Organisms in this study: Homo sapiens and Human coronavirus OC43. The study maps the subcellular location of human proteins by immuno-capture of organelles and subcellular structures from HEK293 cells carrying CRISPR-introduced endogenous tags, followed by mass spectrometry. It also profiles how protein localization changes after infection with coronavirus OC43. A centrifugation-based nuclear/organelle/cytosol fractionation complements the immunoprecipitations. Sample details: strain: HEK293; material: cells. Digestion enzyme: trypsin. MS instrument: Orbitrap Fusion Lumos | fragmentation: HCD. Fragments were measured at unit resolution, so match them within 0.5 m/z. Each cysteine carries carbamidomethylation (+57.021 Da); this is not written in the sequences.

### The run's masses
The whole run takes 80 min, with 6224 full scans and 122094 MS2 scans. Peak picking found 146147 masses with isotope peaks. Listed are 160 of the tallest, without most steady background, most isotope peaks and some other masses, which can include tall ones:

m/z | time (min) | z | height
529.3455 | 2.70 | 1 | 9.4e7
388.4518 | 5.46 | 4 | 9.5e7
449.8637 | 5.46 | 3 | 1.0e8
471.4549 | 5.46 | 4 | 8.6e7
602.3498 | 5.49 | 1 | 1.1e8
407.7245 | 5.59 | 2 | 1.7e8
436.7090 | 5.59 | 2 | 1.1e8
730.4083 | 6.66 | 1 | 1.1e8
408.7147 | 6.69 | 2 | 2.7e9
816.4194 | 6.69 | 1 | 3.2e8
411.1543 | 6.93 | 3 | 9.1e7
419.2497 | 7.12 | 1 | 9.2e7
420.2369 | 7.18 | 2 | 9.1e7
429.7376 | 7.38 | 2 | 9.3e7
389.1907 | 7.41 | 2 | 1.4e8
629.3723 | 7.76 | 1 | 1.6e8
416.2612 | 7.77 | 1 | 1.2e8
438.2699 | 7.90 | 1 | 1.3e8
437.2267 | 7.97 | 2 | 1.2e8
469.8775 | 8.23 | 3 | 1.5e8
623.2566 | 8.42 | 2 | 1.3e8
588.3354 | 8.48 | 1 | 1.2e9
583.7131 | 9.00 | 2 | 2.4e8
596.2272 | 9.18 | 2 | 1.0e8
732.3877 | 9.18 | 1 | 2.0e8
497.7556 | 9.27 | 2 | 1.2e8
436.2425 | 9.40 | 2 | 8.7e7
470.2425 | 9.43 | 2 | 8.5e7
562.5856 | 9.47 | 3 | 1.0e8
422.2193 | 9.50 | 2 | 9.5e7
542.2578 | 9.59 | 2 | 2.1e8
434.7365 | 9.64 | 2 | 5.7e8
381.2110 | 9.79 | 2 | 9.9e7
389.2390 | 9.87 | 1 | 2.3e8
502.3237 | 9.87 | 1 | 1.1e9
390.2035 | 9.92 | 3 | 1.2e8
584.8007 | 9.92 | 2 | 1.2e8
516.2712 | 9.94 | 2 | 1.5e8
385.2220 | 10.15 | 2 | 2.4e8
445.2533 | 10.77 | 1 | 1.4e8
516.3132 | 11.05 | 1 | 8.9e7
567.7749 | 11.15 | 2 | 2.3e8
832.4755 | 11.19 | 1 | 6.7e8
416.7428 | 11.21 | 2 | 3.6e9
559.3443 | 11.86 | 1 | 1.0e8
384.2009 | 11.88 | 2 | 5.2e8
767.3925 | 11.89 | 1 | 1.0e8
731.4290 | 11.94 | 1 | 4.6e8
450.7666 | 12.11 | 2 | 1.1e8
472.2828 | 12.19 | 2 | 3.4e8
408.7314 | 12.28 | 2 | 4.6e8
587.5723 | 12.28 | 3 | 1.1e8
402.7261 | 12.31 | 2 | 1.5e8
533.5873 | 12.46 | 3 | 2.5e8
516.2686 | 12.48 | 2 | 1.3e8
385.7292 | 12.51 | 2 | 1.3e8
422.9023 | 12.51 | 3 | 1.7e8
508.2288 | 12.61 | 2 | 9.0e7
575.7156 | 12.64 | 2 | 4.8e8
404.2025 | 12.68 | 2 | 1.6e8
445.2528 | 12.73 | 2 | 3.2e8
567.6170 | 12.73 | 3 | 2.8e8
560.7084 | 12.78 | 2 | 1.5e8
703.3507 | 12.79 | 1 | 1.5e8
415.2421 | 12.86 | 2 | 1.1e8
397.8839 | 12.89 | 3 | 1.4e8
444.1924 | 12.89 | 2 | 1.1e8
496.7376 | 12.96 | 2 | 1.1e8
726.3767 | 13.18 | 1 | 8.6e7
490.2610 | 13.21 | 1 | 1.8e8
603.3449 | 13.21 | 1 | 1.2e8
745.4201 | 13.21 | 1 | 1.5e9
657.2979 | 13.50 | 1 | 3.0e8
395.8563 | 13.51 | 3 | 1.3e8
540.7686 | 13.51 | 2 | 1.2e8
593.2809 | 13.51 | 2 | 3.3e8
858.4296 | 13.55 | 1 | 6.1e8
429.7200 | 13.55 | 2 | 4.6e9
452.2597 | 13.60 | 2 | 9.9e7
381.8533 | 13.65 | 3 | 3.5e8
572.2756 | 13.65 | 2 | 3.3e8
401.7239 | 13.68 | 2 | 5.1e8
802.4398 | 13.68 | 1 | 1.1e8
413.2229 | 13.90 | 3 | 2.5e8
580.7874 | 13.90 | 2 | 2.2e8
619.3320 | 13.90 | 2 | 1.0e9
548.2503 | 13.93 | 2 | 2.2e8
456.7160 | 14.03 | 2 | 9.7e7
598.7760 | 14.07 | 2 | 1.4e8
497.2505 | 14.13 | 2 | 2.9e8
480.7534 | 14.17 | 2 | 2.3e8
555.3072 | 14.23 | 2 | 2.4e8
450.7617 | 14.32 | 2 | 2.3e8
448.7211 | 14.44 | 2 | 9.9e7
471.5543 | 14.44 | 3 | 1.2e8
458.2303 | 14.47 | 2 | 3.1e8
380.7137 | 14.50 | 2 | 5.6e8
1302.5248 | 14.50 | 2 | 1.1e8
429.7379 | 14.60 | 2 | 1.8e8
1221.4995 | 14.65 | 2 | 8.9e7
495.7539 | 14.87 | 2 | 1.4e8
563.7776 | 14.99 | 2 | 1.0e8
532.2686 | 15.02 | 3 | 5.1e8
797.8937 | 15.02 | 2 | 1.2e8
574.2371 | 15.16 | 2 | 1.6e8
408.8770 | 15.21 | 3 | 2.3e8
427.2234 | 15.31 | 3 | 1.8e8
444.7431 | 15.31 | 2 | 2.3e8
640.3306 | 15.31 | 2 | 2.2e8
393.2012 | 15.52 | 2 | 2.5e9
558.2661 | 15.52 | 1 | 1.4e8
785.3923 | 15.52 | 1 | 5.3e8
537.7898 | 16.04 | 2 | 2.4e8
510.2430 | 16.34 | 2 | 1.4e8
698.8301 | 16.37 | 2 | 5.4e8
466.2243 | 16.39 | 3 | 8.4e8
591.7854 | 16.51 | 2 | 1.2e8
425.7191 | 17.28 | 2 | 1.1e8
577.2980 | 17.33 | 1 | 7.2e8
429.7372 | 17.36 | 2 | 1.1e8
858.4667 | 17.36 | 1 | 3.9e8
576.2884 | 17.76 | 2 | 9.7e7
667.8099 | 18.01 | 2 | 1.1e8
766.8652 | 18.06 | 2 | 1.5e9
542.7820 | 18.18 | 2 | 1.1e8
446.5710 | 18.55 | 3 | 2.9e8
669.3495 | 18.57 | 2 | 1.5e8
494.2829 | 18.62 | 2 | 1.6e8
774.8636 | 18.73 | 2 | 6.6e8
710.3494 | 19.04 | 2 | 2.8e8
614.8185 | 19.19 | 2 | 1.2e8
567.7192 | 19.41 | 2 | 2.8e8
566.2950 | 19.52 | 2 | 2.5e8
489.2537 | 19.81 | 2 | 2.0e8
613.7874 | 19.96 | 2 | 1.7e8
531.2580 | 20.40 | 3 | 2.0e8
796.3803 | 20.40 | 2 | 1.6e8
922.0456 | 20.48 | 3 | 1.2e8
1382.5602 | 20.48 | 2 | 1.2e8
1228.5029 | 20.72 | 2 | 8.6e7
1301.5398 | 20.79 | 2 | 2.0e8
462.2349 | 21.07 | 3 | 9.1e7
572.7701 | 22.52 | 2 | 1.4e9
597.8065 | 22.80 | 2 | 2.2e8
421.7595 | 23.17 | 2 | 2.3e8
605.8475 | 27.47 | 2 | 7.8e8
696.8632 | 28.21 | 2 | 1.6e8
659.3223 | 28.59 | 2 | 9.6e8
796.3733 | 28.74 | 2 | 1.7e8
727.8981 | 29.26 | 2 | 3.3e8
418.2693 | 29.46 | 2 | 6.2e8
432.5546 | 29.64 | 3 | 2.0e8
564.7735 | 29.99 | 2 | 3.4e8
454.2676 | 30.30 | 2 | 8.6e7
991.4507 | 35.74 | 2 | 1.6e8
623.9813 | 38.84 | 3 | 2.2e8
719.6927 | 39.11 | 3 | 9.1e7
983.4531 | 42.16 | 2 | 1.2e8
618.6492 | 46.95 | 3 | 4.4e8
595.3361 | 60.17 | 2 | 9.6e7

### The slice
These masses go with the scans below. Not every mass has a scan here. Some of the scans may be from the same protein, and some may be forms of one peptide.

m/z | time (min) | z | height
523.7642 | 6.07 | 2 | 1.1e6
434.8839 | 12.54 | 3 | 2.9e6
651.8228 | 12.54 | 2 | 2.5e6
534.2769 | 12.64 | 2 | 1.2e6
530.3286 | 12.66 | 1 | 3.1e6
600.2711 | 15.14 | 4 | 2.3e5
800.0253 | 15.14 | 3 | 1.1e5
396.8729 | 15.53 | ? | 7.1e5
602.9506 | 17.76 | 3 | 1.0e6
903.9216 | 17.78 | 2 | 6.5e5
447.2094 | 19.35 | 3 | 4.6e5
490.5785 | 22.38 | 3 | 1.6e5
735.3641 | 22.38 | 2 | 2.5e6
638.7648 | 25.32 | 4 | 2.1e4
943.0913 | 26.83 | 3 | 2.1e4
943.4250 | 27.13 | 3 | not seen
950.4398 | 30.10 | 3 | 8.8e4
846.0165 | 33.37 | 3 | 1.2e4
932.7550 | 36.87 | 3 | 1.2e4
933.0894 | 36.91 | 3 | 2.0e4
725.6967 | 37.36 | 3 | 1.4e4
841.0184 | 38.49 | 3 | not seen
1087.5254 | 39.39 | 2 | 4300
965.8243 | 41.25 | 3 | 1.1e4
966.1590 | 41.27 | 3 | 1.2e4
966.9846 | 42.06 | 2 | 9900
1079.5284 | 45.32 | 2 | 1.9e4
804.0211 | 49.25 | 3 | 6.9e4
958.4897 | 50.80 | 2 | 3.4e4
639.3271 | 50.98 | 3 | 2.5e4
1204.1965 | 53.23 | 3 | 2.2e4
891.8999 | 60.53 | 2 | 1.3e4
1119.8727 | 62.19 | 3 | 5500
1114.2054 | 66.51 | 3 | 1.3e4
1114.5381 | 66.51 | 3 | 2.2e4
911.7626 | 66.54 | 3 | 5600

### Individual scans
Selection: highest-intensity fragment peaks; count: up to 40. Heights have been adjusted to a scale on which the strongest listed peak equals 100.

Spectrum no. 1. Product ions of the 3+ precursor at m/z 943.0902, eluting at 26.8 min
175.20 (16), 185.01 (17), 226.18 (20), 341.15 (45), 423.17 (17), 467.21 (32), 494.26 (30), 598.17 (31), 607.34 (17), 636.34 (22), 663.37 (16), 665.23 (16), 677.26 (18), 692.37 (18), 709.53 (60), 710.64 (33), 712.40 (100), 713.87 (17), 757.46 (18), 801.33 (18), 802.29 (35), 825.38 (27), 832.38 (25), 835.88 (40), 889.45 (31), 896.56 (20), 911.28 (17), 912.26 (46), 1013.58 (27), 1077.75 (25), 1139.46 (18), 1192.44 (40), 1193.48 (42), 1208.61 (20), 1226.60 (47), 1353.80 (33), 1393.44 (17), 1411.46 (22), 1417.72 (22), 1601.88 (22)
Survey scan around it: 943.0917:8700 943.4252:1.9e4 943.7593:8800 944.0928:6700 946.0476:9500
Fragment assignments: [(175.20, "y1"), (423.17, "y3"), (494.26, "y4"), (607.34, "y5"), (832.38, "y7"), (889.45, "y8"), (1077.75, "y10"), (1192.44, "y11"), (1417.72, "y13"), (709.53, "y13^2+"), (1601.88, "y15"), (801.33, "y15^2+"), (467.21, "b4"), (598.17, "b5"), (712.40, "b6"), (896.56, "b8"), (1139.46, "b10"), (1226.60, "b11"), (1208.61, "b11-H2O")]
Peptide matches: {"SLHEMNPSDQSPSPQDSTGPQLATM(ox)R": "99%"}
Source protein: Rho guanine nucleotide exchange factor TIAM1 (TIAM1, Q13009)

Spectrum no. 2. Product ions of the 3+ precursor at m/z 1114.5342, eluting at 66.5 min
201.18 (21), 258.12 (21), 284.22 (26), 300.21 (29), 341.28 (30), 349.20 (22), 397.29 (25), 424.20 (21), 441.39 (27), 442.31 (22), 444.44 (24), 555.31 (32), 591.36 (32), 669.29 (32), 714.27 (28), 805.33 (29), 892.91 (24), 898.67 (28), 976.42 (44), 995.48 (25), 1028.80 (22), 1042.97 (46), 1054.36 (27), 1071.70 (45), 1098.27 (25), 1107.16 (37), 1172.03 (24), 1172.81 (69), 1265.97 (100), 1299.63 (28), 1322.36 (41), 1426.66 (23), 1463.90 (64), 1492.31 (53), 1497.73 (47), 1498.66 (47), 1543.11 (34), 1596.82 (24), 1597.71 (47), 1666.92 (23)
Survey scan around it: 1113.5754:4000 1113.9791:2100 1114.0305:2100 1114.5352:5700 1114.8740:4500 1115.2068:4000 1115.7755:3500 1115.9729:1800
Fragment assignments: [(349.20, "y3"), (591.36, "y5"), (805.33, "y7"), (1071.70, "y9"), (1299.63, "y11"), (714.27, "y12^2+"), (1597.71, "y14"), (892.91, "y16^2+"), (1042.97, "y19^2+"), (1107.16, "y20^2+"), (1172.81, "y21^2+"), (1265.97, "y22^2+"), (1322.36, "y23^2+"), (1463.90, "y26^2+"), (976.42, "y26^3+"), (1492.31, "y27^2+"), (995.48, "y27^3+"), (1543.11, "y28^2+"), (1028.80, "y28^3+"), (258.12, "b3"), (1054.36, "y9-NH3"), (1098.27, "y20-H2O^2+"), (1426.66, "b14-NH3"), (341.28, "b4-H2O or b8-H2O^2+")]
Peptide matches: {"SAVTGPGELWMQADDSVVAQN(deam)IHETILEAMK": "70%", "SAVTGPGELWMQADDSVVAQ(deam)NIHETILEAMK": "15%", "SAVTGPGELWMQ(deam)ADDSVVAQNIHETILEAMK": "5%"}
Same sequence; the site is what is uncertain.
Source protein: Insulin receptor substrate 2 (IRS2, Q9Y4H2)

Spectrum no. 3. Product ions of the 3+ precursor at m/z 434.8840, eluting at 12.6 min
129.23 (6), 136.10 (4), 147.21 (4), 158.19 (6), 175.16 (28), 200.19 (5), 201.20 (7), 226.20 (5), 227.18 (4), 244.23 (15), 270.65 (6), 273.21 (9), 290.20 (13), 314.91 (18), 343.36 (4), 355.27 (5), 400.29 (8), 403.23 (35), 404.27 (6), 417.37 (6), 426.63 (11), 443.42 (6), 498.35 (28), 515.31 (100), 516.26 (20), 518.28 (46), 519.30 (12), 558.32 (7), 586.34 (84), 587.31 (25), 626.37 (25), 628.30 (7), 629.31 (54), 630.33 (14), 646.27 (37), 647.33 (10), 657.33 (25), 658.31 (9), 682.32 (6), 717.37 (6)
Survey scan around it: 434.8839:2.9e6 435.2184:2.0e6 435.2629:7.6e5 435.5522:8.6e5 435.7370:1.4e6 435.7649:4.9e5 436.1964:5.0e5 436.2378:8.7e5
Fragment assignments: [(175.16, "y1"), (290.20, "y2"), (403.23, "y3"), (518.28, "y4"), (646.27, "y5"), (717.37, "y6"), (343.36, "b3"), (400.29, "b4"), (515.31, "b5"), (586.34, "b6"), (657.33, "b7"), (158.19, "y1-NH3"), (273.21, "y2-NH3"), (628.30, "y5-H2O"), (629.31, "y5-NH3"), (129.23, "a1"), (498.35, "b10-H2O^2+ or b5-NH3"), (404.27, "y3 isotope"), (516.26, "b5 isotope"), (519.30, "y4 isotope"), (587.31, "b6 isotope"), (630.33, "y5-NH3 isotope"), (647.33, "y5 isotope"), (658.31, "b7 isotope")]
Peptide matches: {"RVSGDAAQDLDR": "99%"}
Source protein: Insulin receptor substrate 2 (IRS2, Q9Y4H2)

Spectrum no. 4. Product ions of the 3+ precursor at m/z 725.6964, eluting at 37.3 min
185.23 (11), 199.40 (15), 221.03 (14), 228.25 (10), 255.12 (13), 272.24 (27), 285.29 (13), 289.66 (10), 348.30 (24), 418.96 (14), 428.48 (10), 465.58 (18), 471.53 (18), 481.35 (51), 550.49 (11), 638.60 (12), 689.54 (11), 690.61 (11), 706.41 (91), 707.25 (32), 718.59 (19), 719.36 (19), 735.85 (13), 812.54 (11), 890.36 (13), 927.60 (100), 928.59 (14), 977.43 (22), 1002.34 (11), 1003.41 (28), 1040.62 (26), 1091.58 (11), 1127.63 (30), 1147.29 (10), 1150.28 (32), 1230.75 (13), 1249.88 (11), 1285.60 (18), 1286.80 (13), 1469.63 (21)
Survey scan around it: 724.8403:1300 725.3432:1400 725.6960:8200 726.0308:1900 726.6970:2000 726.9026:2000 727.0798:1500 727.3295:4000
Fragment assignments: [(812.54, "y6"), (927.60, "y7"), (1040.62, "y8"), (1127.63, "y9"), (1285.60, "y11"), (1469.63, "y13"), (285.29, "b2"), (481.35, "b4"), (289.66, "b5^2+"), (706.41, "b6"), (890.36, "b8"), (977.43, "b9"), (1230.75, "b12-H2O"), (707.25, "b6 isotope"), (928.59, "y7 isotope"), (1286.80, "y11 isotope")]
Peptide matches: {"QRPVPQPSSASLDEYTLMR": "99%"}
Source protein: Insulin receptor substrate 2 (IRS2, Q9Y4H2)

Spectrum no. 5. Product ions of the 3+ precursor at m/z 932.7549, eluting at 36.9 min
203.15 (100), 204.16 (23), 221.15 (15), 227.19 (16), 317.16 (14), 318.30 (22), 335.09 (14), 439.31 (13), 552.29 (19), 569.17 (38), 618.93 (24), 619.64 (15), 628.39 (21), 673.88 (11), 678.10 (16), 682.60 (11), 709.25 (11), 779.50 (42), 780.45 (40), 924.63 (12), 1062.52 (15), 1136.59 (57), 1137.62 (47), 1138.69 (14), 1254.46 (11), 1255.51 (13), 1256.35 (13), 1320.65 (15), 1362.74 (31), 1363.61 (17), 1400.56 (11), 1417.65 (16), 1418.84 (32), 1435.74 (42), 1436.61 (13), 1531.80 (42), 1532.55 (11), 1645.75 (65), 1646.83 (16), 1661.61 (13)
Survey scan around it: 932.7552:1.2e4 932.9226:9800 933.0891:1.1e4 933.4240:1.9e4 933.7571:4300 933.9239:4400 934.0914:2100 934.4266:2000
Fragment assignments: [(439.31, "y3"), (552.29, "y4"), (1136.59, "y9"), (569.17, "y9^2+"), (1362.74, "y11"), (1320.65, "y22^2+"), (779.50, "b7"), (1062.52, "b9"), (1531.80, "b13"), (709.25, "b12-H2O^2+ or b12-NH3^2+"), (1137.62, "y9 isotope"), (1363.61, "y11 isotope")]
Peptide matches: {"RPPEPTTPWQEDPEPEDENLYEK": "90%"}
Source protein: NADH dehydrogenase [ubiquinone] 1 beta subcomplex subunit 11, mitochondrial (NDUFB11, Q9NX14)

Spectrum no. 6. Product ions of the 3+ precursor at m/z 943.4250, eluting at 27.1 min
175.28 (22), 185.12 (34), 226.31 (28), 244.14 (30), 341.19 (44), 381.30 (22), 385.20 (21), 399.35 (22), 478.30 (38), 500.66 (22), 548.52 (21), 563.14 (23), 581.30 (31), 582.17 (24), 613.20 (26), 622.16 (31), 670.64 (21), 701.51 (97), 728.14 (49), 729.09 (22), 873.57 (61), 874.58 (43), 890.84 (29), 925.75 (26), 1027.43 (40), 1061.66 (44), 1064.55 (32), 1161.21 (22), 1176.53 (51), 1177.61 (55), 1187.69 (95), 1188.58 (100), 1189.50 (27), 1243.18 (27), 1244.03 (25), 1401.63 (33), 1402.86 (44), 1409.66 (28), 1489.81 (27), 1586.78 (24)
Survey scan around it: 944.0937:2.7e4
Fragment assignments: [(175.28, "y1"), (478.30, "y4"), (873.57, "y8"), (1061.66, "y10"), (1176.53, "y11"), (1401.63, "y13"), (701.51, "y13^2+"), (728.14, "b6"), (1027.43, "b9"), (622.16, "b11^2+"), (670.64, "b12^2+"), (1409.66, "b13-NH3"), (729.09, "b6 isotope"), (874.58, "y8 isotope")]
Peptide matches: {"SLHEM(ox)NPSDQSPSPQDSTGPQLATMR at M+1": "75%", "SLHEM(ox)NPSDQ(deam)SPSPQDSTGPQLATMR": "10%", "something unlisted": "15%"}
Deamidation and a 13C precursor both add about 1 Da.
Source protein: Rho guanine nucleotide exchange factor TIAM1 (TIAM1, Q13009)

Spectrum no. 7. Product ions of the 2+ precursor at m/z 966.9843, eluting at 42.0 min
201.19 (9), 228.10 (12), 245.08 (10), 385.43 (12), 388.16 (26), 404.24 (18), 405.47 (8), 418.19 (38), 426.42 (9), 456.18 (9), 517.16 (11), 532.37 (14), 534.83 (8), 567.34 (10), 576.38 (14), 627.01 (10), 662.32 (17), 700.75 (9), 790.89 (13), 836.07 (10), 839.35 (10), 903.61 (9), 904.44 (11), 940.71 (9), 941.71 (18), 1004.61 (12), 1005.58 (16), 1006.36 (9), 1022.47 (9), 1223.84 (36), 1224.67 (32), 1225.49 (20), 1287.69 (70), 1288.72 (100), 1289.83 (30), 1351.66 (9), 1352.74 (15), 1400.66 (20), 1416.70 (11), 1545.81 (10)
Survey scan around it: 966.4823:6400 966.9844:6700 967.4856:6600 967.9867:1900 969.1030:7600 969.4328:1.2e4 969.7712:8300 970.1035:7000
Fragment assignments: [(662.32, "y5"), (903.61, "y7"), (1004.61, "y8"), (1287.69, "y11"), (228.10, "b2"), (388.16, "b3"), (517.16, "b4")]
Peptide matches: {"LNCEQPSVTLQLM(ox)NIR at M+1": "55%", "LNCEQPSVTLQ(deam)LM(ox)NIR": "25%", "LNCEQ(deam)PSVTLQLM(ox)NIR": "15%"}
Deamidation and a 13C precursor both add about 1 Da.
Source protein: Insulin receptor substrate 2 (IRS2, Q9Y4H2)

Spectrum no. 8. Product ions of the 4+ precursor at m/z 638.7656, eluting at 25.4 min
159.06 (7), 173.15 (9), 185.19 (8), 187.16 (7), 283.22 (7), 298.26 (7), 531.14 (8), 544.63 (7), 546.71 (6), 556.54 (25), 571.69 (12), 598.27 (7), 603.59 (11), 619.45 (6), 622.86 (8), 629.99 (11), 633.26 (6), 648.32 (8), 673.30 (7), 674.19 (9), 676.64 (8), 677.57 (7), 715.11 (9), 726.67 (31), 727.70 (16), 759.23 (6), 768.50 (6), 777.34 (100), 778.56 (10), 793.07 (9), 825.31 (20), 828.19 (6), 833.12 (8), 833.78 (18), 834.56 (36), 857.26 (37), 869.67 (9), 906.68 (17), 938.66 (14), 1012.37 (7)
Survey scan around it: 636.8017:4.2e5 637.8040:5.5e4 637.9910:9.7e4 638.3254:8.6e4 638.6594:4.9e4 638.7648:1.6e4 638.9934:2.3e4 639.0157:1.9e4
Fragment assignments: [(622.86, "y10^2+"), (673.30, "y11^2+"), (857.26, "y14^2+"), (571.69, "y14^3+"), (938.66, "y15^2+"), (173.15, "b2"), (598.27, "y5-H2O")]
Peptide matches: {"DGGGGGEFYGYM(ox)TM(ox)DRPLSHCGR": "90%"}
Source protein: Insulin receptor substrate 2 (IRS2, Q9Y4H2)

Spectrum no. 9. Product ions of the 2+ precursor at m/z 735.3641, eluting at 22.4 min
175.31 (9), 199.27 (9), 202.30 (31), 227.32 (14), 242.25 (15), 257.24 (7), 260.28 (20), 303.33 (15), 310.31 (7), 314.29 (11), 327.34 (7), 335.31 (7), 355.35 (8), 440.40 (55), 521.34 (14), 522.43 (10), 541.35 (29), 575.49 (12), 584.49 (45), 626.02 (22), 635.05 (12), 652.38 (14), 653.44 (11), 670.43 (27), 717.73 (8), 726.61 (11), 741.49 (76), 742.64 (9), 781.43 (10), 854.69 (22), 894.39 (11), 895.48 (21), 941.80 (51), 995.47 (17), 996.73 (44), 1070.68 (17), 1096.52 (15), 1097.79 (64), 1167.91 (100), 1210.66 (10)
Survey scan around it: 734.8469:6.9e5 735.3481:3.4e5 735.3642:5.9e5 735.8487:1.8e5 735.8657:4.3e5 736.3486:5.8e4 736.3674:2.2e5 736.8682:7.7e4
Fragment assignments: [(175.31, "y1"), (440.40, "y4"), (541.35, "y5"), (670.43, "y6"), (741.49, "y7"), (854.69, "y8"), (941.80, "y9"), (1070.68, "y10"), (1167.91, "y11"), (584.49, "y11^2+"), (635.05, "y12^2+"), (202.30, "b2"), (303.33, "b3"), (652.38, "y6-H2O"), (575.49, "y11-H2O^2+"), (626.02, "y12-H2O^2+"), (726.61, "precursor-H2O^2+"), (742.64, "y7 isotope")]
Peptide matches: {"SNTPESIAETPPAR": "99%"}
Source protein: Insulin receptor substrate 2 (IRS2, Q9Y4H2)

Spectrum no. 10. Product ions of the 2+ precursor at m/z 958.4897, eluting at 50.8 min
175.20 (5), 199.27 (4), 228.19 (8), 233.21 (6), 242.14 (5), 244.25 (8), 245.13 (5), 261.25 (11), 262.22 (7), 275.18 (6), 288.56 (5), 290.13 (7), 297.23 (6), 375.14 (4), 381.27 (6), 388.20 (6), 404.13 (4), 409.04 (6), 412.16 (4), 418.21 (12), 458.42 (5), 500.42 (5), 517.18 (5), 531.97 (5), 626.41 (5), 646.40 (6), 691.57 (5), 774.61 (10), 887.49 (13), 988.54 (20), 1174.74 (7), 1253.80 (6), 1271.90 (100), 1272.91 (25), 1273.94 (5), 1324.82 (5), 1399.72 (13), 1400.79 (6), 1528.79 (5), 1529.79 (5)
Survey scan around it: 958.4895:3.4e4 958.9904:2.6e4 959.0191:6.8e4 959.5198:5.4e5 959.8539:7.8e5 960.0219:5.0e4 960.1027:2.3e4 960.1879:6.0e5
Fragment assignments: [(175.20, "y1"), (646.40, "y5"), (774.61, "y6"), (887.49, "y7"), (988.54, "y8"), (1174.74, "y10"), (1271.90, "y11"), (1399.72, "y12"), (1528.79, "y13"), (228.19, "b2"), (388.20, "b3"), (517.18, "b4"), (691.57, "y12-H2O^2+"), (500.42, "b4-NH3"), (1272.91, "y11 isotope"), (1400.79, "y12 isotope"), (1529.79, "y13 isotope")]
Peptide matches: {"LNCEQPSVTLQLMNIR": "99%"}
Source protein: Insulin receptor substrate 2 (IRS2, Q9Y4H2)

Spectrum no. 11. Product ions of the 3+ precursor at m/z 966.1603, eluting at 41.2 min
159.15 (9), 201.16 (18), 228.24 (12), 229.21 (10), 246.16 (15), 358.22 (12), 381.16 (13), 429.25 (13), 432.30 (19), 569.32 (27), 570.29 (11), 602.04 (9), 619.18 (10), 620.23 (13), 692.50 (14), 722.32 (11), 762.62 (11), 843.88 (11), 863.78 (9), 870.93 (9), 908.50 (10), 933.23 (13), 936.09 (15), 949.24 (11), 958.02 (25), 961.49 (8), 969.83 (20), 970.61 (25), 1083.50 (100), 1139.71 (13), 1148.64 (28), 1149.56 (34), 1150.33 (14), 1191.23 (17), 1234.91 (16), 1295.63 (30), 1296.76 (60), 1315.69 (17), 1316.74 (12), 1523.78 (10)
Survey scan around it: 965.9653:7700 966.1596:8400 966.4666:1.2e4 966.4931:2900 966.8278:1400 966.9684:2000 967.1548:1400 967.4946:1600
Fragment assignments: [(692.50, "y6"), (870.93, "y17^2+"), (1083.50, "y21^2+"), (1234.91, "y24^2+"), (358.22, "b3"), (429.25, "b4"), (201.16, "a2"), (1191.23, "y23^2+ or b24-H2O^2+")]
Peptide matches: {"DLEASSEPEPTPGAAKPETPQ(deam)APPLLPR": "35%", "something unlisted": "65%"}
Source protein: Synaptojanin-2 (SYNJ2, O15056), if the peptide is right

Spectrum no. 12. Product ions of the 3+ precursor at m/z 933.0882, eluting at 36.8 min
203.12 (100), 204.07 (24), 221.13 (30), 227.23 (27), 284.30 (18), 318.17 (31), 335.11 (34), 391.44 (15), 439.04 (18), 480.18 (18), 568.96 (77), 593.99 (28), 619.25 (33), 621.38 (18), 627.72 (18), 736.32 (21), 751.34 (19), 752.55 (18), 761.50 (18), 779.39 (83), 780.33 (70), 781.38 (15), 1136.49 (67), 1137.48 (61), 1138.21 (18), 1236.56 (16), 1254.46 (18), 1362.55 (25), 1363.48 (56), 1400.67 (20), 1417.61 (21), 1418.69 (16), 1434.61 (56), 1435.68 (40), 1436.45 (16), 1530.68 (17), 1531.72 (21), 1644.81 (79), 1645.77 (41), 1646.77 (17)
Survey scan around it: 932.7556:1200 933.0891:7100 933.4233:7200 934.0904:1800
Fragment assignments: [(1136.49, "y9"), (568.96, "y9^2+"), (1362.55, "y11"), (480.18, "b4"), (779.39, "b7"), (1434.61, "b12"), (1531.72, "b13"), (1417.61, "b12-NH3"), (751.34, "a7"), (439.04, "b8^2+ or y3"), (1137.48, "y9 isotope"), (1418.69, "b12-NH3 isotope"), (1435.68, "b12 isotope")]
Peptide matches: {"RPPEPTTPWQEDPEPEDENLYEK at M+1": "20%", "RPPEPTTPWQEDPEPEDEN(deam)LYEK": "10%", "RPPEPTTPWQ(deam)EDPEPEDENLYEK": "5%", "something unlisted": "65%"}
Source protein: NADH dehydrogenase [ubiquinone] 1 beta subcomplex subunit 11, mitochondrial (NDUFB11, Q9NX14), if the peptide is right

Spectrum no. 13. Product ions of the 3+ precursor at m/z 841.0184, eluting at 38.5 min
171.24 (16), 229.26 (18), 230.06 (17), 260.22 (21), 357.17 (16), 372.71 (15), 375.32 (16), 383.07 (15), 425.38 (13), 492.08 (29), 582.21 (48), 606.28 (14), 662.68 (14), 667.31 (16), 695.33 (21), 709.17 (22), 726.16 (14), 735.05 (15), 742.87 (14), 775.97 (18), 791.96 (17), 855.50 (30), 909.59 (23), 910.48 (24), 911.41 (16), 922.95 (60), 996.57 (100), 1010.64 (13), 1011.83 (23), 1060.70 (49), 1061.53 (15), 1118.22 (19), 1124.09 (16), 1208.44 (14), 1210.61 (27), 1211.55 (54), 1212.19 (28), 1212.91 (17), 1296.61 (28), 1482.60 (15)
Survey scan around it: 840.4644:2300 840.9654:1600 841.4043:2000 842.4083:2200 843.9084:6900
Fragment assignments: nothing assigned
Peptide matches: unknown

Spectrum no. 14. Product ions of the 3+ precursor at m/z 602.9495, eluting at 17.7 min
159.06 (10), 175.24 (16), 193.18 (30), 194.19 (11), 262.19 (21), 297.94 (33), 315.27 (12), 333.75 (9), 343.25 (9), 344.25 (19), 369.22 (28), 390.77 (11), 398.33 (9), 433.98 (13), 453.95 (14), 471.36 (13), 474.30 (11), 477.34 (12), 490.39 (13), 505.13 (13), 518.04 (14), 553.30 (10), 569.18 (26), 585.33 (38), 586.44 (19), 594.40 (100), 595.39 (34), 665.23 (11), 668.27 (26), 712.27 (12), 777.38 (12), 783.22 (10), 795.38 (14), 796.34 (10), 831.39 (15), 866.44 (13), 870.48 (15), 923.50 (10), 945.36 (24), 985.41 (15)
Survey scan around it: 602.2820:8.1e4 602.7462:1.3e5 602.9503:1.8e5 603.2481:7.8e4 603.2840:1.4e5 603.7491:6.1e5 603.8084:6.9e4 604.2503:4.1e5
Fragment assignments: [(175.24, "y1"), (369.22, "y3"), (594.40, "y5"), (297.94, "y5^2+"), (665.23, "y6"), (866.44, "y9"), (923.50, "y10"), (712.27, "b9"), (471.36, "b12^2+"), (795.38, "b10-H2O"), (398.33, "b10-H2O^2+"), (433.98, "y9^2+ or b11-H2O^2+"), (595.39, "y5 isotope")]
Peptide matches: {"GPGAGGDEATAGGGSAPQPPR": "90%"}
Source protein: Insulin receptor substrate 2 (IRS2, Q9Y4H2)

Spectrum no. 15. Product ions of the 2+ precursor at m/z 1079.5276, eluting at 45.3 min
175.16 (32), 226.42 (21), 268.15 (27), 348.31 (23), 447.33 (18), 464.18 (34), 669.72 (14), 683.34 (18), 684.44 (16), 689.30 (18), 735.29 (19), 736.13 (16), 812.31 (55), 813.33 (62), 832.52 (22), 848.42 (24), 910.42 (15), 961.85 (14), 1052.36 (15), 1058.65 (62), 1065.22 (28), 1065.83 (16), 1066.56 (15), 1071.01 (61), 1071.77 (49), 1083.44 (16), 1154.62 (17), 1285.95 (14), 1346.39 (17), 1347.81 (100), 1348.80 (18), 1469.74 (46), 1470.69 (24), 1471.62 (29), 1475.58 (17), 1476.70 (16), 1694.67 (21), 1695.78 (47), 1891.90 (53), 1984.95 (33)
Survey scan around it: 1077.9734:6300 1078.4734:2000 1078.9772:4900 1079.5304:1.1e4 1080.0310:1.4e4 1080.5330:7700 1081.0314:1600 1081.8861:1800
Compared with scan 4, this peptide measures about 17.03 Da lighter. Shared peaks include scan 4's y6 and y13. Moved by the same mass: that scan's b2 to 268.15, b4 to 464.18, b6 to 689.30.
Fragment assignments: [(175.16, "y1"), (683.34, "y5"), (812.31, "y6"), (1469.74, "y13"), (735.29, "y13^2+"), (1694.67, "y15"), (268.15, "b2"), (464.18, "b4"), (689.30, "b6"), (1475.58, "b14"), (910.42, "y7-NH3"), (447.33, "b4-NH3"), (1470.69, "y13 isotope"), (1476.70, "b14 isotope")]
Peptide matches: {"(pyro)-QRPVPQPSSASLDEYTLMR": "90%"}
Source protein: Insulin receptor substrate 2 (IRS2, Q9Y4H2)

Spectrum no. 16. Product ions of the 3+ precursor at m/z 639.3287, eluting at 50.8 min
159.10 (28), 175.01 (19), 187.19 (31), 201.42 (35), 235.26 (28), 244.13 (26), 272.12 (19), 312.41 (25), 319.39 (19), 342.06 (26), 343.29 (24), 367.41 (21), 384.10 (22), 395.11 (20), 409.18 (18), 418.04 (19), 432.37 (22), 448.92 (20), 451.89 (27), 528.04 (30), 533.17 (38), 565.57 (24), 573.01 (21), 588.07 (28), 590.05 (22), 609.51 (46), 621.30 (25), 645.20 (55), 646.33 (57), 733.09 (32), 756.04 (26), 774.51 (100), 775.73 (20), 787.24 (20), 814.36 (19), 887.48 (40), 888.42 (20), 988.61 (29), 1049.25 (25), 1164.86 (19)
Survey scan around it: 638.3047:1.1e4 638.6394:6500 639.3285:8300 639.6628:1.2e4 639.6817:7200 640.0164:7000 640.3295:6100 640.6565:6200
Same neutral mass as scan 10, in a different charge state and at about the same time. Shared peaks include that scan's y1, y5, y6, y7 and y8.
Fragment assignments: [(175.01, "y1"), (533.17, "y4"), (646.33, "y5"), (774.51, "y6"), (887.48, "y7"), (988.61, "y8"), (588.07, "y10^2+"), (645.20, "b5"), (756.04, "y13-H2O^2+"), (888.42, "y7 isotope")]
Peptide matches: {"LNCEQPSVTLQLMNIR": "99%"}
Source protein: Insulin receptor substrate 2 (IRS2, Q9Y4H2)

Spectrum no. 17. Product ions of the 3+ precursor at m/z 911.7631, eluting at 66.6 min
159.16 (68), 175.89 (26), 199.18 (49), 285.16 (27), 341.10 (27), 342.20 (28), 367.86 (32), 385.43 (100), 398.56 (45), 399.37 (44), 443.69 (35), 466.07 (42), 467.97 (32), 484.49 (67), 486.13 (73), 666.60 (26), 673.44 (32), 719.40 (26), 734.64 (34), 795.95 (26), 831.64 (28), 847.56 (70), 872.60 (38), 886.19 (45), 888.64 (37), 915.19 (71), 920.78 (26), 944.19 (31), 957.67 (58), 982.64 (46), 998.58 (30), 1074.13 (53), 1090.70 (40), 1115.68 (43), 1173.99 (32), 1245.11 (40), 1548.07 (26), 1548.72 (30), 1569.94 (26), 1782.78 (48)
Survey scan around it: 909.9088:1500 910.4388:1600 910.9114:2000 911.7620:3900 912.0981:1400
Fragment assignments: [(385.43, "y3"), (484.49, "y4"), (734.64, "y6"), (367.86, "y6^2+"), (847.56, "y7"), (1090.70, "y9"), (915.19, "y15^2+"), (719.40, "b7"), (944.19, "b16^2+"), (666.60, "y16-H2O^3+"), (159.16, "imm(W)")]
Peptide matches: {"QGDDSSEWGNSFFWNQ(deam)LLHVPLR": "35%", "QGDDSSEWGNSFFWN(deam)QLLHVPLR": "30%", "QGDDSSEWGNSFFWNQLLHVPLR at M+1": "15%", "something unlisted": "20%"}
Source protein: Synaptojanin-2 (SYNJ2, O15056), if the peptide is right

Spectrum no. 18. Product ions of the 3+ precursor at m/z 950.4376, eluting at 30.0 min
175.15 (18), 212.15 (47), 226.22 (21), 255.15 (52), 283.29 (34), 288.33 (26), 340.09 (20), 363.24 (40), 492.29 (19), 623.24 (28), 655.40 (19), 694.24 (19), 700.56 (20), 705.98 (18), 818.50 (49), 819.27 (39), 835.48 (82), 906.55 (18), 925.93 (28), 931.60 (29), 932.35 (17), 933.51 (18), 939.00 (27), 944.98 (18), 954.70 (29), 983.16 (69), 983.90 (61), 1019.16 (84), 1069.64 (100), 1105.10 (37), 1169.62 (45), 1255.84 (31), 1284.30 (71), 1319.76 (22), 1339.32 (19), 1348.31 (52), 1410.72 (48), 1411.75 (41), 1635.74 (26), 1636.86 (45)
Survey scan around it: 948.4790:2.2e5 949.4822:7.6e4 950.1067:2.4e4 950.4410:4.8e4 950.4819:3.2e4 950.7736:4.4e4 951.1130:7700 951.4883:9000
Fragment assignments: [(363.24, "y3"), (492.29, "y4"), (655.40, "y5"), (818.50, "y6"), (1410.72, "y11"), (705.98, "y11^2+"), (1636.86, "y13"), (983.90, "y18^2+"), (1019.16, "y19^2+"), (1069.64, "y20^2+"), (1105.10, "y21^2+"), (1169.62, "y22^2+"), (1255.84, "y24^2+"), (1284.30, "y25^2+"), (1319.76, "y26^2+"), (1348.31, "y27^2+"), (931.60, "y28^3+"), (212.15, "b3"), (283.29, "b4"), (340.09, "b5"), (1339.32, "y27-H2O^2+"), (623.24, "b8-H2O"), (694.24, "b9-H2O"), (255.15, "a4"), (1411.75, "y11 isotope")]
Peptide matches: {"GPGAGGDEATAGGGSAPQ(deam)PPRLEYYESEK": "90%"}
Source protein: Insulin receptor substrate 2 (IRS2, Q9Y4H2)

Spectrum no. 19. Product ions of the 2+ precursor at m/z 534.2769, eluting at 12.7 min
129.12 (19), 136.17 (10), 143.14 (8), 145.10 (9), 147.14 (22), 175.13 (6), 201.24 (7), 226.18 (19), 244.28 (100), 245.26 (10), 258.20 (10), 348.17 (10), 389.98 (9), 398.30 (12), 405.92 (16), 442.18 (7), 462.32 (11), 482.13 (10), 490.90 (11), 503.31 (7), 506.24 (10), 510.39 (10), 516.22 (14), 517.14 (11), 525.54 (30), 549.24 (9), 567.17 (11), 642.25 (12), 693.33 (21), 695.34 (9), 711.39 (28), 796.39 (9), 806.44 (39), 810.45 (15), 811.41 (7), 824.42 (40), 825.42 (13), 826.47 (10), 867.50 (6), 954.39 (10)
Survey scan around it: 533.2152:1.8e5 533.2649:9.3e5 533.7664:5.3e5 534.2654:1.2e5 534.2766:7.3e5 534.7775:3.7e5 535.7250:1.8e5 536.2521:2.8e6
Fragment assignments: [(147.14, "y1"), (244.28, "y2"), (695.34, "y6"), (810.45, "y7"), (405.92, "y7^2+"), (462.32, "y8^2+"), (490.90, "y9^2+"), (145.10, "b2"), (258.20, "b3"), (510.39, "b5"), (711.39, "b7"), (824.42, "b8"), (129.12, "y1-H2O"), (226.18, "y2-H2O"), (693.33, "b7-H2O"), (806.44, "b8-H2O"), (525.54, "precursor-H2O^2+"), (811.41, "y7 isotope"), (825.42, "b8 isotope")]
Peptide matches: {"SGIDHNSIPK": "99%"}
Source protein: Rho guanine nucleotide exchange factor TIAM1 (TIAM1, Q13009)

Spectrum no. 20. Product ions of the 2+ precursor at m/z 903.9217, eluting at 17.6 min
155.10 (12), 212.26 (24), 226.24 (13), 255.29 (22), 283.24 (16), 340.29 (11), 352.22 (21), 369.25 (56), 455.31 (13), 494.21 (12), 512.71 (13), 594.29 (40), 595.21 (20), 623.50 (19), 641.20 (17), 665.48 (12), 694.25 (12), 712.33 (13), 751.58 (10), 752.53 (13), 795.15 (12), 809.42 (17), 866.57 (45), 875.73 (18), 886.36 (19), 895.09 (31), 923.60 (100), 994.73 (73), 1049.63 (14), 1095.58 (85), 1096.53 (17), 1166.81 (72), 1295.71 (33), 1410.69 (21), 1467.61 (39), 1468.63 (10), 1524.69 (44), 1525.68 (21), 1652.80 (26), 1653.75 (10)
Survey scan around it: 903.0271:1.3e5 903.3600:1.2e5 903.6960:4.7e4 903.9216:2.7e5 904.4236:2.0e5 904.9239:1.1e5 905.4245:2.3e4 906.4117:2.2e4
Same neutral mass as scan 14, in a different charge state and at about the same time. Shared peaks include scan 14's b9, y3, y5, y6, y9 and y10.
Fragment assignments: [(369.25, "y3"), (594.29, "y5"), (665.48, "y6"), (752.53, "y7"), (809.42, "y8"), (866.57, "y9"), (923.60, "y10"), (994.73, "y11"), (1095.58, "y12"), (1166.81, "y13"), (1295.71, "y14"), (1410.69, "y15"), (1467.61, "y16"), (1524.69, "y17"), (1652.80, "y19"), (875.73, "y20^2+"), (155.10, "b2"), (212.26, "b3"), (283.24, "b4"), (340.29, "b5"), (641.20, "b8"), (712.33, "b9"), (352.22, "y3-NH3"), (494.21, "b7-H2O"), (623.50, "b8-H2O"), (694.25, "b9-H2O"), (255.29, "a4 or y2-NH3"), (895.09, "precursor-H2O^2+"), (595.21, "y5 isotope"), (1096.53, "y12 isotope"), (1468.63, "y16 isotope"), (1525.68, "y17 isotope"), (1653.75, "y19 isotope")]
Peptide matches: {"GPGAGGDEATAGGGSAPQPPR": "99%"}
Source protein: Insulin receptor substrate 2 (IRS2, Q9Y4H2)

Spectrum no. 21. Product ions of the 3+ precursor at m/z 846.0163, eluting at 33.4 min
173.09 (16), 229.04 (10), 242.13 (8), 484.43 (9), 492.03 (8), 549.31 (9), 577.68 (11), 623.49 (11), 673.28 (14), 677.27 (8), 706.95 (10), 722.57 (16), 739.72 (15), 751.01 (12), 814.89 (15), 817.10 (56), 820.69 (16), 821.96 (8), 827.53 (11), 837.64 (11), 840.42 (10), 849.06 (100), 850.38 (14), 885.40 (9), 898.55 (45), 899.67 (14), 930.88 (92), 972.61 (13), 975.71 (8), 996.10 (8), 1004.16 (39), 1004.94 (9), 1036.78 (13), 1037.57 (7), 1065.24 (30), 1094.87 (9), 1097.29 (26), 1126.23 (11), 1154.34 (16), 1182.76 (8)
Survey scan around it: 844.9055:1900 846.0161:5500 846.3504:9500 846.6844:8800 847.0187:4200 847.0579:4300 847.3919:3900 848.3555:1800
Compared with scan 8, the neutral mass is about 16.01 Da lighter. Shared peaks include that scan's b2 and y11^2+. Shifted by that mass, divided by the ion's charge: scan 8's y14^2+ to 849.06, y15^2+ to 930.88.
Fragment assignments: [(492.03, "y8^2+"), (549.31, "y9^2+"), (673.28, "y11^2+"), (820.69, "y13^2+"), (849.06, "y14^2+"), (930.88, "y15^2+"), (1004.16, "y16^2+"), (1097.29, "y18^2+"), (751.01, "y19^3+"), (1154.34, "y20^2+"), (1182.76, "y21^2+"), (173.09, "b2"), (677.27, "b8")]
Peptide matches: {"DGGGGGEFYGYMTM(ox)DRPLSHCGR": "75%", "DGGGGGEFYGYM(ox)TMDRPLSHCGR": "15%"}
Same sequence; the site is what is uncertain.
Source protein: Insulin receptor substrate 2 (IRS2, Q9Y4H2)

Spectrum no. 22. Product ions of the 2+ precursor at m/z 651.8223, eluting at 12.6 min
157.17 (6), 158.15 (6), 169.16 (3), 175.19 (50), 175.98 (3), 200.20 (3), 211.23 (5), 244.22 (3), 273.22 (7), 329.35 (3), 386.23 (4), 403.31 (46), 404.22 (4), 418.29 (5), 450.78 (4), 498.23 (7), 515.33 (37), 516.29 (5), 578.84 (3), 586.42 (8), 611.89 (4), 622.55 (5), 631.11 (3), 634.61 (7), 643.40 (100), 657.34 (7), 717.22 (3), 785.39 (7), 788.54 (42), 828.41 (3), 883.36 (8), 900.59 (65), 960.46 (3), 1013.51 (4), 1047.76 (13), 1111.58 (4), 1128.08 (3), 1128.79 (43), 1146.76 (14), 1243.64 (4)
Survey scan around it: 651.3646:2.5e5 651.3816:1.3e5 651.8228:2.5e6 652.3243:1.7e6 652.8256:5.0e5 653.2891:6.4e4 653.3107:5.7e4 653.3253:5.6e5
Same neutral mass as scan 3, at another charge and at about the same time. Shared peaks include that scan's b5, b6, b7, y1 and y3.
Fragment assignments: [(175.19, "y1"), (403.31, "y3"), (788.54, "y7"), (960.46, "y9"), (1047.76, "y10"), (1146.76, "y11"), (515.33, "b5"), (586.42, "b6"), (657.34, "b7"), (785.39, "b8"), (900.59, "b9"), (1013.51, "b10"), (1128.79, "b11"), (157.17, "y1-H2O"), (273.22, "y2-NH3"), (498.23, "b5-NH3"), (883.36, "b9-NH3"), (1111.58, "b11-NH3"), (404.22, "y3 isotope"), (516.29, "b5 isotope")]
Peptide matches: {"RVSGDAAQDLDR": "99%"}
Source protein: Insulin receptor substrate 2 (IRS2, Q9Y4H2)

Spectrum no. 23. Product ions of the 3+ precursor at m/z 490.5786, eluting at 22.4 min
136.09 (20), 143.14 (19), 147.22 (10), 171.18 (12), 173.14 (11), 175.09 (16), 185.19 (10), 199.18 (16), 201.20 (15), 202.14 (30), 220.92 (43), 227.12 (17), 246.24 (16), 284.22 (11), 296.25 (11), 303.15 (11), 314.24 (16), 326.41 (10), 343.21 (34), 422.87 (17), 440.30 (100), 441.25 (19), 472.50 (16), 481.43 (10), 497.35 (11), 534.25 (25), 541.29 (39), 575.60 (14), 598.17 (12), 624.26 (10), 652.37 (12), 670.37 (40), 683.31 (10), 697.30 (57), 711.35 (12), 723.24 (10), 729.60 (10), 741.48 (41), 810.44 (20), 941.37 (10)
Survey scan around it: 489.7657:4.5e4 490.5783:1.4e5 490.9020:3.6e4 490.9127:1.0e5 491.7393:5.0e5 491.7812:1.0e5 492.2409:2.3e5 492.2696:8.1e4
Same neutral mass as scan 9, at another charge and at about the same time. Shared peaks include scan 9's b2, b3, y1, y4, y5, y6 and y7.
Fragment assignments: [(175.09, "y1"), (246.24, "y2"), (343.21, "y3"), (440.30, "y4"), (220.92, "y4^2+"), (541.29, "y5"), (670.37, "y6"), (741.48, "y7"), (202.14, "b2"), (303.15, "b3"), (652.37, "y6-H2O"), (711.35, "b7-H2O"), (441.25, "y4 isotope")]
Peptide matches: {"SNTPESIAETPPAR": "99%"}
Source protein: Insulin receptor substrate 2 (IRS2, Q9Y4H2)

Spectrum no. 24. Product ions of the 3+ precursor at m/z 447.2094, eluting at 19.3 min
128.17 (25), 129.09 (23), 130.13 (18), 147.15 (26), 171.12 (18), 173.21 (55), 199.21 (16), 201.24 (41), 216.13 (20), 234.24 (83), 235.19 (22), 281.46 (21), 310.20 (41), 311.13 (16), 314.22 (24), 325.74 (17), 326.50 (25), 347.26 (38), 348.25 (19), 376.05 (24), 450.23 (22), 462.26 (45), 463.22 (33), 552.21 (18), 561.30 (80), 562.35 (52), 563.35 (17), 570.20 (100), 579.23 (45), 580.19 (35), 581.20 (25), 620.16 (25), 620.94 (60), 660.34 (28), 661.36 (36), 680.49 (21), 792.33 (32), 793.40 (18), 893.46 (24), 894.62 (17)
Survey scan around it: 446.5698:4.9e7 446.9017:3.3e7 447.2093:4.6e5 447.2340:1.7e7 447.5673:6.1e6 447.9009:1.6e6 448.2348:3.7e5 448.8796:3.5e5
Fragment assignments: [(347.26, "y3"), (325.74, "y6^2+"), (462.26, "b4"), (561.30, "b5")]
Peptide matches: {"FVSQVESDTGDR": "90%"}
Source protein: Hexokinase-4 (GCK, P35557)

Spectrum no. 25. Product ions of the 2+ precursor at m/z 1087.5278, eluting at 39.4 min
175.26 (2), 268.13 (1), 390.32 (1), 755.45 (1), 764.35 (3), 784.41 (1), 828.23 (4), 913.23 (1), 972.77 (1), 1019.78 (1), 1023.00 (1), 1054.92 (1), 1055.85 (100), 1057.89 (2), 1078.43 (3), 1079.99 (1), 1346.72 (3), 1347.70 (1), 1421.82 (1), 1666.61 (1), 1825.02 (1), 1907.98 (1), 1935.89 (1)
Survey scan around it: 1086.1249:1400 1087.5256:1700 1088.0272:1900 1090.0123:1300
Compared with scan 15, the neutral mass is about 16.00 Da heavier. Recurring here: that scan's b2 and y1. Moved by the same mass: that scan's y6 to 828.23.
Fragment assignments: [(175.26, "y1"), (828.23, "y6"), (268.13, "b2"), (1346.72, "b13"), (1078.43, "precursor-H2O^2+"), (1347.70, "b13 isotope")]
Peptide matches: {"(pyro)-QRPVPQPSSASLDEYTLM(ox)R": "60%", "something unlisted": "40%"}
Source protein: Insulin receptor substrate 2 (IRS2, Q9Y4H2), if the peptide is right

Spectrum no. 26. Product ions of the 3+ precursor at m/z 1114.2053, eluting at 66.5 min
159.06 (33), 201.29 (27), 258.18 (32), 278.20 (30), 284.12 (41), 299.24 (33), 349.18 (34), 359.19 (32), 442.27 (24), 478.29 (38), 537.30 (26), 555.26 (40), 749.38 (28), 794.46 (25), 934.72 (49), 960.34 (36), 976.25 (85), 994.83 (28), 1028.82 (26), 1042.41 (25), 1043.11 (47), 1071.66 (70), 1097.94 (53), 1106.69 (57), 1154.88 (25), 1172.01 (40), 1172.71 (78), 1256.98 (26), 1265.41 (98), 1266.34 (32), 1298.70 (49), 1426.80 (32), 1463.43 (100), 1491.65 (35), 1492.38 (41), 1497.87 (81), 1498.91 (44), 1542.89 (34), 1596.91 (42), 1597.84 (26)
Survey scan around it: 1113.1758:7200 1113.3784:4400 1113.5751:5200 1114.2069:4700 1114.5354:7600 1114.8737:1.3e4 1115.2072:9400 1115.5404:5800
Fragment assignments: [(278.20, "y2"), (349.18, "y3"), (478.29, "y4"), (934.72, "y8"), (1071.66, "y9"), (1298.70, "y11"), (1426.80, "y12"), (1497.87, "y13"), (749.38, "y13^2+"), (1596.91, "y14"), (1042.41, "y19^2+"), (1106.69, "y20^2+"), (1172.01, "y21^2+"), (1265.41, "y22^2+"), (1463.43, "y26^2+"), (976.25, "y26^3+"), (1491.65, "y27^2+"), (994.83, "y27^3+"), (1028.82, "y28^3+"), (258.18, "b3"), (359.19, "b4"), (1256.98, "y22-NH3^2+"), (794.46, "b9-H2O"), (1498.91, "y13 isotope")]
Peptide matches: {"SAVTGPGELWMQADDSVVAQNIHETILEAMK": "99%"}
Source protein: Insulin receptor substrate 2 (IRS2, Q9Y4H2)

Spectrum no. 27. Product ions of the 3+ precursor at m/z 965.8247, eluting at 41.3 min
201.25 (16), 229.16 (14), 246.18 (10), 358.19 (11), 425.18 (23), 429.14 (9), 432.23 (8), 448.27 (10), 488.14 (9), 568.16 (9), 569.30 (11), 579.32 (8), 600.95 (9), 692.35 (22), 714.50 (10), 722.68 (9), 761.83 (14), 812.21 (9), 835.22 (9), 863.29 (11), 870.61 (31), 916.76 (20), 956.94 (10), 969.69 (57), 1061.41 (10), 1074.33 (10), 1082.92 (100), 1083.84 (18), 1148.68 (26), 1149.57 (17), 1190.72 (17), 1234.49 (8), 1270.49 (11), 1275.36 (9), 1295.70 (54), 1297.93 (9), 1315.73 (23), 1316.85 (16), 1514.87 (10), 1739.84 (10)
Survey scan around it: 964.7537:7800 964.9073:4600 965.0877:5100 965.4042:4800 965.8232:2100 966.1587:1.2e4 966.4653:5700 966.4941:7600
Fragment assignments: [(692.35, "y6"), (1315.73, "y12"), (1514.87, "y14"), (1739.84, "y17"), (870.61, "y17^2+"), (969.69, "y19^2+"), (1082.92, "y21^2+"), (1234.49, "y24^2+"), (229.16, "b2"), (358.19, "b3"), (429.14, "b4"), (488.14, "a5"), (1190.72, "y23^2+ or b24-H2O^2+"), (1316.85, "y12 isotope")]
Peptide matches: {"DLEASSEPEPTPGAAKPETPQAPPLLPR": "90%"}
Source protein: Synaptojanin-2 (SYNJ2, O15056)

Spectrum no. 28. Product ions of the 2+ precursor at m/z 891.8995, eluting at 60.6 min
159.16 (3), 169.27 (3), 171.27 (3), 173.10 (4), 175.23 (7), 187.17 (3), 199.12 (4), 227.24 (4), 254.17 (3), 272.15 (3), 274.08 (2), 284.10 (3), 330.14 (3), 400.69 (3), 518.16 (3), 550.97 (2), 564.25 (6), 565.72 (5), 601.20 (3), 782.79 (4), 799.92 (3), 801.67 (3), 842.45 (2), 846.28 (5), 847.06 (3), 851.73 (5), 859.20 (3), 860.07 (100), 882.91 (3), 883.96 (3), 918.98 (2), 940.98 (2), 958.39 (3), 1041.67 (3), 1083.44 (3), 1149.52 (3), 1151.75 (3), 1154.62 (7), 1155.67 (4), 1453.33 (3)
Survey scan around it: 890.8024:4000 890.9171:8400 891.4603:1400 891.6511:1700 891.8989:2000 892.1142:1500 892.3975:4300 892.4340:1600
Fragment assignments: nothing assigned
Peptide matches: unknown

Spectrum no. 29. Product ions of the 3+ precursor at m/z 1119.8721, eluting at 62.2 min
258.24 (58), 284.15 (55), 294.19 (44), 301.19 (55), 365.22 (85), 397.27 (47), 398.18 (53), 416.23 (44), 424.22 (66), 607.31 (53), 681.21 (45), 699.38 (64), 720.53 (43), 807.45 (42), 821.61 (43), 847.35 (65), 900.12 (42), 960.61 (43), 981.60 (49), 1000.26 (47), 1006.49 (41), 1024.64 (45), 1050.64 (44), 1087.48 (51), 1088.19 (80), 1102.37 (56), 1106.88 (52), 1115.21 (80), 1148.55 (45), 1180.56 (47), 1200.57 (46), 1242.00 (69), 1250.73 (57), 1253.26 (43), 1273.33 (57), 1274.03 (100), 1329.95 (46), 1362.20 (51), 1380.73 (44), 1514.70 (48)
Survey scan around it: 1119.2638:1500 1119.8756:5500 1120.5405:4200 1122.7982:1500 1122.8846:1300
Fragment assignments: [(294.19, "y2"), (365.22, "y3"), (607.31, "y5"), (720.53, "y6"), (821.61, "y7"), (1087.48, "y9"), (1200.57, "y10"), (1514.70, "y13"), (807.45, "y14^2+"), (1115.21, "y20^2+"), (1180.56, "y21^2+"), (1274.03, "y22^2+"), (1329.95, "y23^2+"), (981.60, "y26^3+"), (258.24, "b3"), (416.23, "b5"), (699.38, "b8")]
Peptide matches: {"SAVTGPGELWMQADDSVVAQN(deam)IHETILEAM(ox)K": "45%", "SAVTGPGELWMQADDSVVAQ(deam)NIHETILEAM(ox)K": "40%", "SAVTGPGELWMQADDSVVAQNIHETILEAM(ox)K at M+1": "5%"}
Source protein: Insulin receptor substrate 2 (IRS2, Q9Y4H2)

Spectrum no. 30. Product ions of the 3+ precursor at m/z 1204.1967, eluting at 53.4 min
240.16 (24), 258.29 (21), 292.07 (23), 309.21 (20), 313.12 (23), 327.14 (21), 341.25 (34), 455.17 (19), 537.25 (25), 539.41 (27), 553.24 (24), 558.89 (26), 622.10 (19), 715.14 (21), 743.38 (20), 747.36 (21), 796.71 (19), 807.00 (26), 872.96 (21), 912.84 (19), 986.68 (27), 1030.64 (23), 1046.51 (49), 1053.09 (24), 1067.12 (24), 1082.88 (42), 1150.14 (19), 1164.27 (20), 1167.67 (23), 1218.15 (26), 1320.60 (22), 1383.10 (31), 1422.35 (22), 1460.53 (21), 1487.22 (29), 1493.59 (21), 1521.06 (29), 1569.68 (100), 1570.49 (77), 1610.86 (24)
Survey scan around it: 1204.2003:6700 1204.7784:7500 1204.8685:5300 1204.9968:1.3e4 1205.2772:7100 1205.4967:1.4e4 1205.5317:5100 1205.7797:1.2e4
Fragment assignments: [(747.36, "y6"), (1167.67, "y9"), (1521.06, "y26^2+"), (1569.68, "y27^2+"), (1610.86, "b15"), (1320.60, "y21-H2O^2+"), (327.14, "b3-H2O"), (455.17, "b4-H2O"), (553.24, "b5-NH3"), (1493.59, "b14-H2O")]
Peptide matches: {"ESQQPPGGGDTDRWVEEQ(deam)FDLAQYEEQDDIK": "25%", "ESQQPPGGGDTDRWVEEQFDLAQYEEQDDIK at M+1": "25%", "ESQQPPGGGDTDRWVEEQFDLAQ(deam)YEEQDDIK": "5%", "something unlisted": "45%"}
Deamidation and a 13C precursor both add about 1 Da.
Source protein: Rho guanine nucleotide exchange factor TIAM1 (TIAM1, Q13009), if the peptide is right

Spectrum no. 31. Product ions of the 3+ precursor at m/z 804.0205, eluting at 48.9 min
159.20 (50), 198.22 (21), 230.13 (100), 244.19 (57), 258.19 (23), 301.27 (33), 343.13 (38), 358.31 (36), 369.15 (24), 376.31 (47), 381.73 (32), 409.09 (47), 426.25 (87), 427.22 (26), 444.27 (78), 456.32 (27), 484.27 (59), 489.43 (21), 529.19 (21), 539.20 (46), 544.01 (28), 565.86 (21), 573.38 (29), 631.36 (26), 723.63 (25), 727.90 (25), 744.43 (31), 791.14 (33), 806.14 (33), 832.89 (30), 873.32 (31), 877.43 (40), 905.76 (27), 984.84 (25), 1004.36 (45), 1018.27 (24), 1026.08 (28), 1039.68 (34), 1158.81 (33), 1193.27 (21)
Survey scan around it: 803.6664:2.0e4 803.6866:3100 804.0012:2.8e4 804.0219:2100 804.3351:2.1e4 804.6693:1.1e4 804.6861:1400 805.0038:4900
Fragment assignments: [(376.31, "y3"), (301.27, "y6^2+"), (1004.36, "y21^2+"), (573.38, "b5"), (905.76, "b18^2+"), (1018.27, "b21^2+"), (258.19, "b2-NH3"), (791.14, "b15-H2O^2+")]
Peptide matches: {"NCQGLGYSSQTMPSSGPGGPASNR": "60%", "something unlisted": "40%"}
Source protein: Isoform 4 of Disks large homolog 2 (DLG2, Q15700-4), if the peptide is right

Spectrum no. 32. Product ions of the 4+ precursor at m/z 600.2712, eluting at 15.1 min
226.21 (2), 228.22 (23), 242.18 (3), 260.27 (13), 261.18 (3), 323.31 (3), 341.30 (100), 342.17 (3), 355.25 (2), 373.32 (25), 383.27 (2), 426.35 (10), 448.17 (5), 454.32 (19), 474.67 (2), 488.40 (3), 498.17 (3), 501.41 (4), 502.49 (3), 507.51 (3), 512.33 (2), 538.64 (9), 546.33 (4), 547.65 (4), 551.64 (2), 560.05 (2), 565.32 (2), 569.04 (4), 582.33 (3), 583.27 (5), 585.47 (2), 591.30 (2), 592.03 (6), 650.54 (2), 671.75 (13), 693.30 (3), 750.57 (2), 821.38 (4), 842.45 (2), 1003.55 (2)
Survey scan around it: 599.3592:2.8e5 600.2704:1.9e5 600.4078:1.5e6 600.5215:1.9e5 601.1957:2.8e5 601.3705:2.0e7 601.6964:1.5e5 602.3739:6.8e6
Fragment assignments: [(1003.55, "y9"), (671.75, "y12^2+"), (498.17, "b4"), (842.45, "b8")]
Peptide matches: {"SHCLSEGATNPQISHSNSMQGR": "90%"}
Source protein: Rho guanine nucleotide exchange factor TIAM1 (TIAM1, Q13009)

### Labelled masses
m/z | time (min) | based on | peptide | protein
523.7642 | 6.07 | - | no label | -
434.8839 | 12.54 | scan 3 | RVSGDAAQDLDR | IRS2
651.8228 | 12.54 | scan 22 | RVSGDAAQDLDR | IRS2
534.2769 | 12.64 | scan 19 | SGIDHNSIPK | TIAM1
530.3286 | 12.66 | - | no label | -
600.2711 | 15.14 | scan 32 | SHCLSEGATNPQISHSNSMQGR | TIAM1
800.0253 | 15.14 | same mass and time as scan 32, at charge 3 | SHCLSEGATNPQISHSNSMQGR | TIAM1
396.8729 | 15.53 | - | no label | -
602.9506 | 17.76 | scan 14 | GPGAGGDEATAGGGSAPQPPR | IRS2
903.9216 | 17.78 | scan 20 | GPGAGGDEATAGGGSAPQPPR | IRS2
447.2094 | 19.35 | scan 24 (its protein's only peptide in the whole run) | FVSQVESDTGDR | GCK (rests on one peptide)
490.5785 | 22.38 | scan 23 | SNTPESIAETPPAR | IRS2
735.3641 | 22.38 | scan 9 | SNTPESIAETPPAR | IRS2
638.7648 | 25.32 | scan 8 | DGGGGGEFYGYM(ox)TM(ox)DRPLSHCGR | IRS2
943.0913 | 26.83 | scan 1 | SLHEMNPSDQSPSPQDSTGPQLATM(ox)R | TIAM1
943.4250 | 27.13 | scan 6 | SLHEM(ox)NPSDQSPSPQDSTGPQLATMR at M+1 (uncertain) | TIAM1
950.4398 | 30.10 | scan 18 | GPGAGGDEATAGGGSAPQ(deam)PPRLEYYESEK | IRS2
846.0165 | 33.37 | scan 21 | DGGGGGEFYGYMTM(ox)DRPLSHCGR (site uncertain) | IRS2
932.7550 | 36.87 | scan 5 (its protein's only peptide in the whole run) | RPPEPTTPWQEDPEPEDENLYEK | NDUFB11 (rests on one peptide)
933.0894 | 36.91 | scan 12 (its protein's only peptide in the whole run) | RPPEPTTPWQEDPEPEDENLYEK at M+1 (only a guess) | NDUFB11, if the peptide is right (rests on one peptide)
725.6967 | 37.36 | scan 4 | QRPVPQPSSASLDEYTLMR | IRS2
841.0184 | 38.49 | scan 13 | no label | -
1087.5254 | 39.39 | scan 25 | (pyro)-QRPVPQPSSASLDEYTLM(ox)R (uncertain) | IRS2, if the peptide is right
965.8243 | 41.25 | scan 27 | DLEASSEPEPTPGAAKPETPQAPPLLPR | SYNJ2
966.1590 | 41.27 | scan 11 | DLEASSEPEPTPGAAKPETPQ(deam)APPLLPR (only a guess) | SYNJ2, if the peptide is right
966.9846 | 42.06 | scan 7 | LNCEQPSVTLQLM(ox)NIR at M+1 (uncertain) | IRS2
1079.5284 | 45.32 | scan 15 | (pyro)-QRPVPQPSSASLDEYTLMR | IRS2
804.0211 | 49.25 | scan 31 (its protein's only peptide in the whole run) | NCQGLGYSSQTMPSSGPGGPASNR (uncertain) | DLG2, if the peptide is right (rests on one peptide)
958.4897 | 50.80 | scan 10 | LNCEQPSVTLQLMNIR | IRS2
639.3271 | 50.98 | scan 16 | LNCEQPSVTLQLMNIR | IRS2
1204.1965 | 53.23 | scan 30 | ESQQPPGGGDTDRWVEEQ(deam)FDLAQYEEQDDIK (only a guess) | TIAM1, if the peptide is right
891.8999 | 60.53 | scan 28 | no label | -
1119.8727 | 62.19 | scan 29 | SAVTGPGELWMQADDSVVAQN(deam)IHETILEAM(ox)K (modification uncertain) | IRS2
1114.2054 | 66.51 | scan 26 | SAVTGPGELWMQADDSVVAQNIHETILEAMK | IRS2
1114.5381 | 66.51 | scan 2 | SAVTGPGELWMQADDSVVAQN(deam)IHETILEAMK (site uncertain) | IRS2
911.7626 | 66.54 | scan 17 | QGDDSSEWGNSFFWNQ(deam)LLHVPLR (only a guess) | SYNJ2, if the peptide is right

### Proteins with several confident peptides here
- Scans 1, 6, 19 and 32: 3 peptides of Rho guanine nucleotide exchange factor TIAM1 (TIAM1, Q13009). These scans cover residues 294-315, 483-492 and 1008-1033 of its 1591 residues. Scan 30 may belong here too.
- Scans 2, 3, 4, 7, 8, 9, 10, 14, 15, 16, 18, 20, 21, 22, 23, 26 and 29: 8 peptides of Insulin receptor substrate 2 (IRS2, Q9Y4H2). These scans cover residues 52-80, 231-246, 262-292, 518-554, 558-569 and 584-602 of its 1338 residues. Scan 25 may belong here too.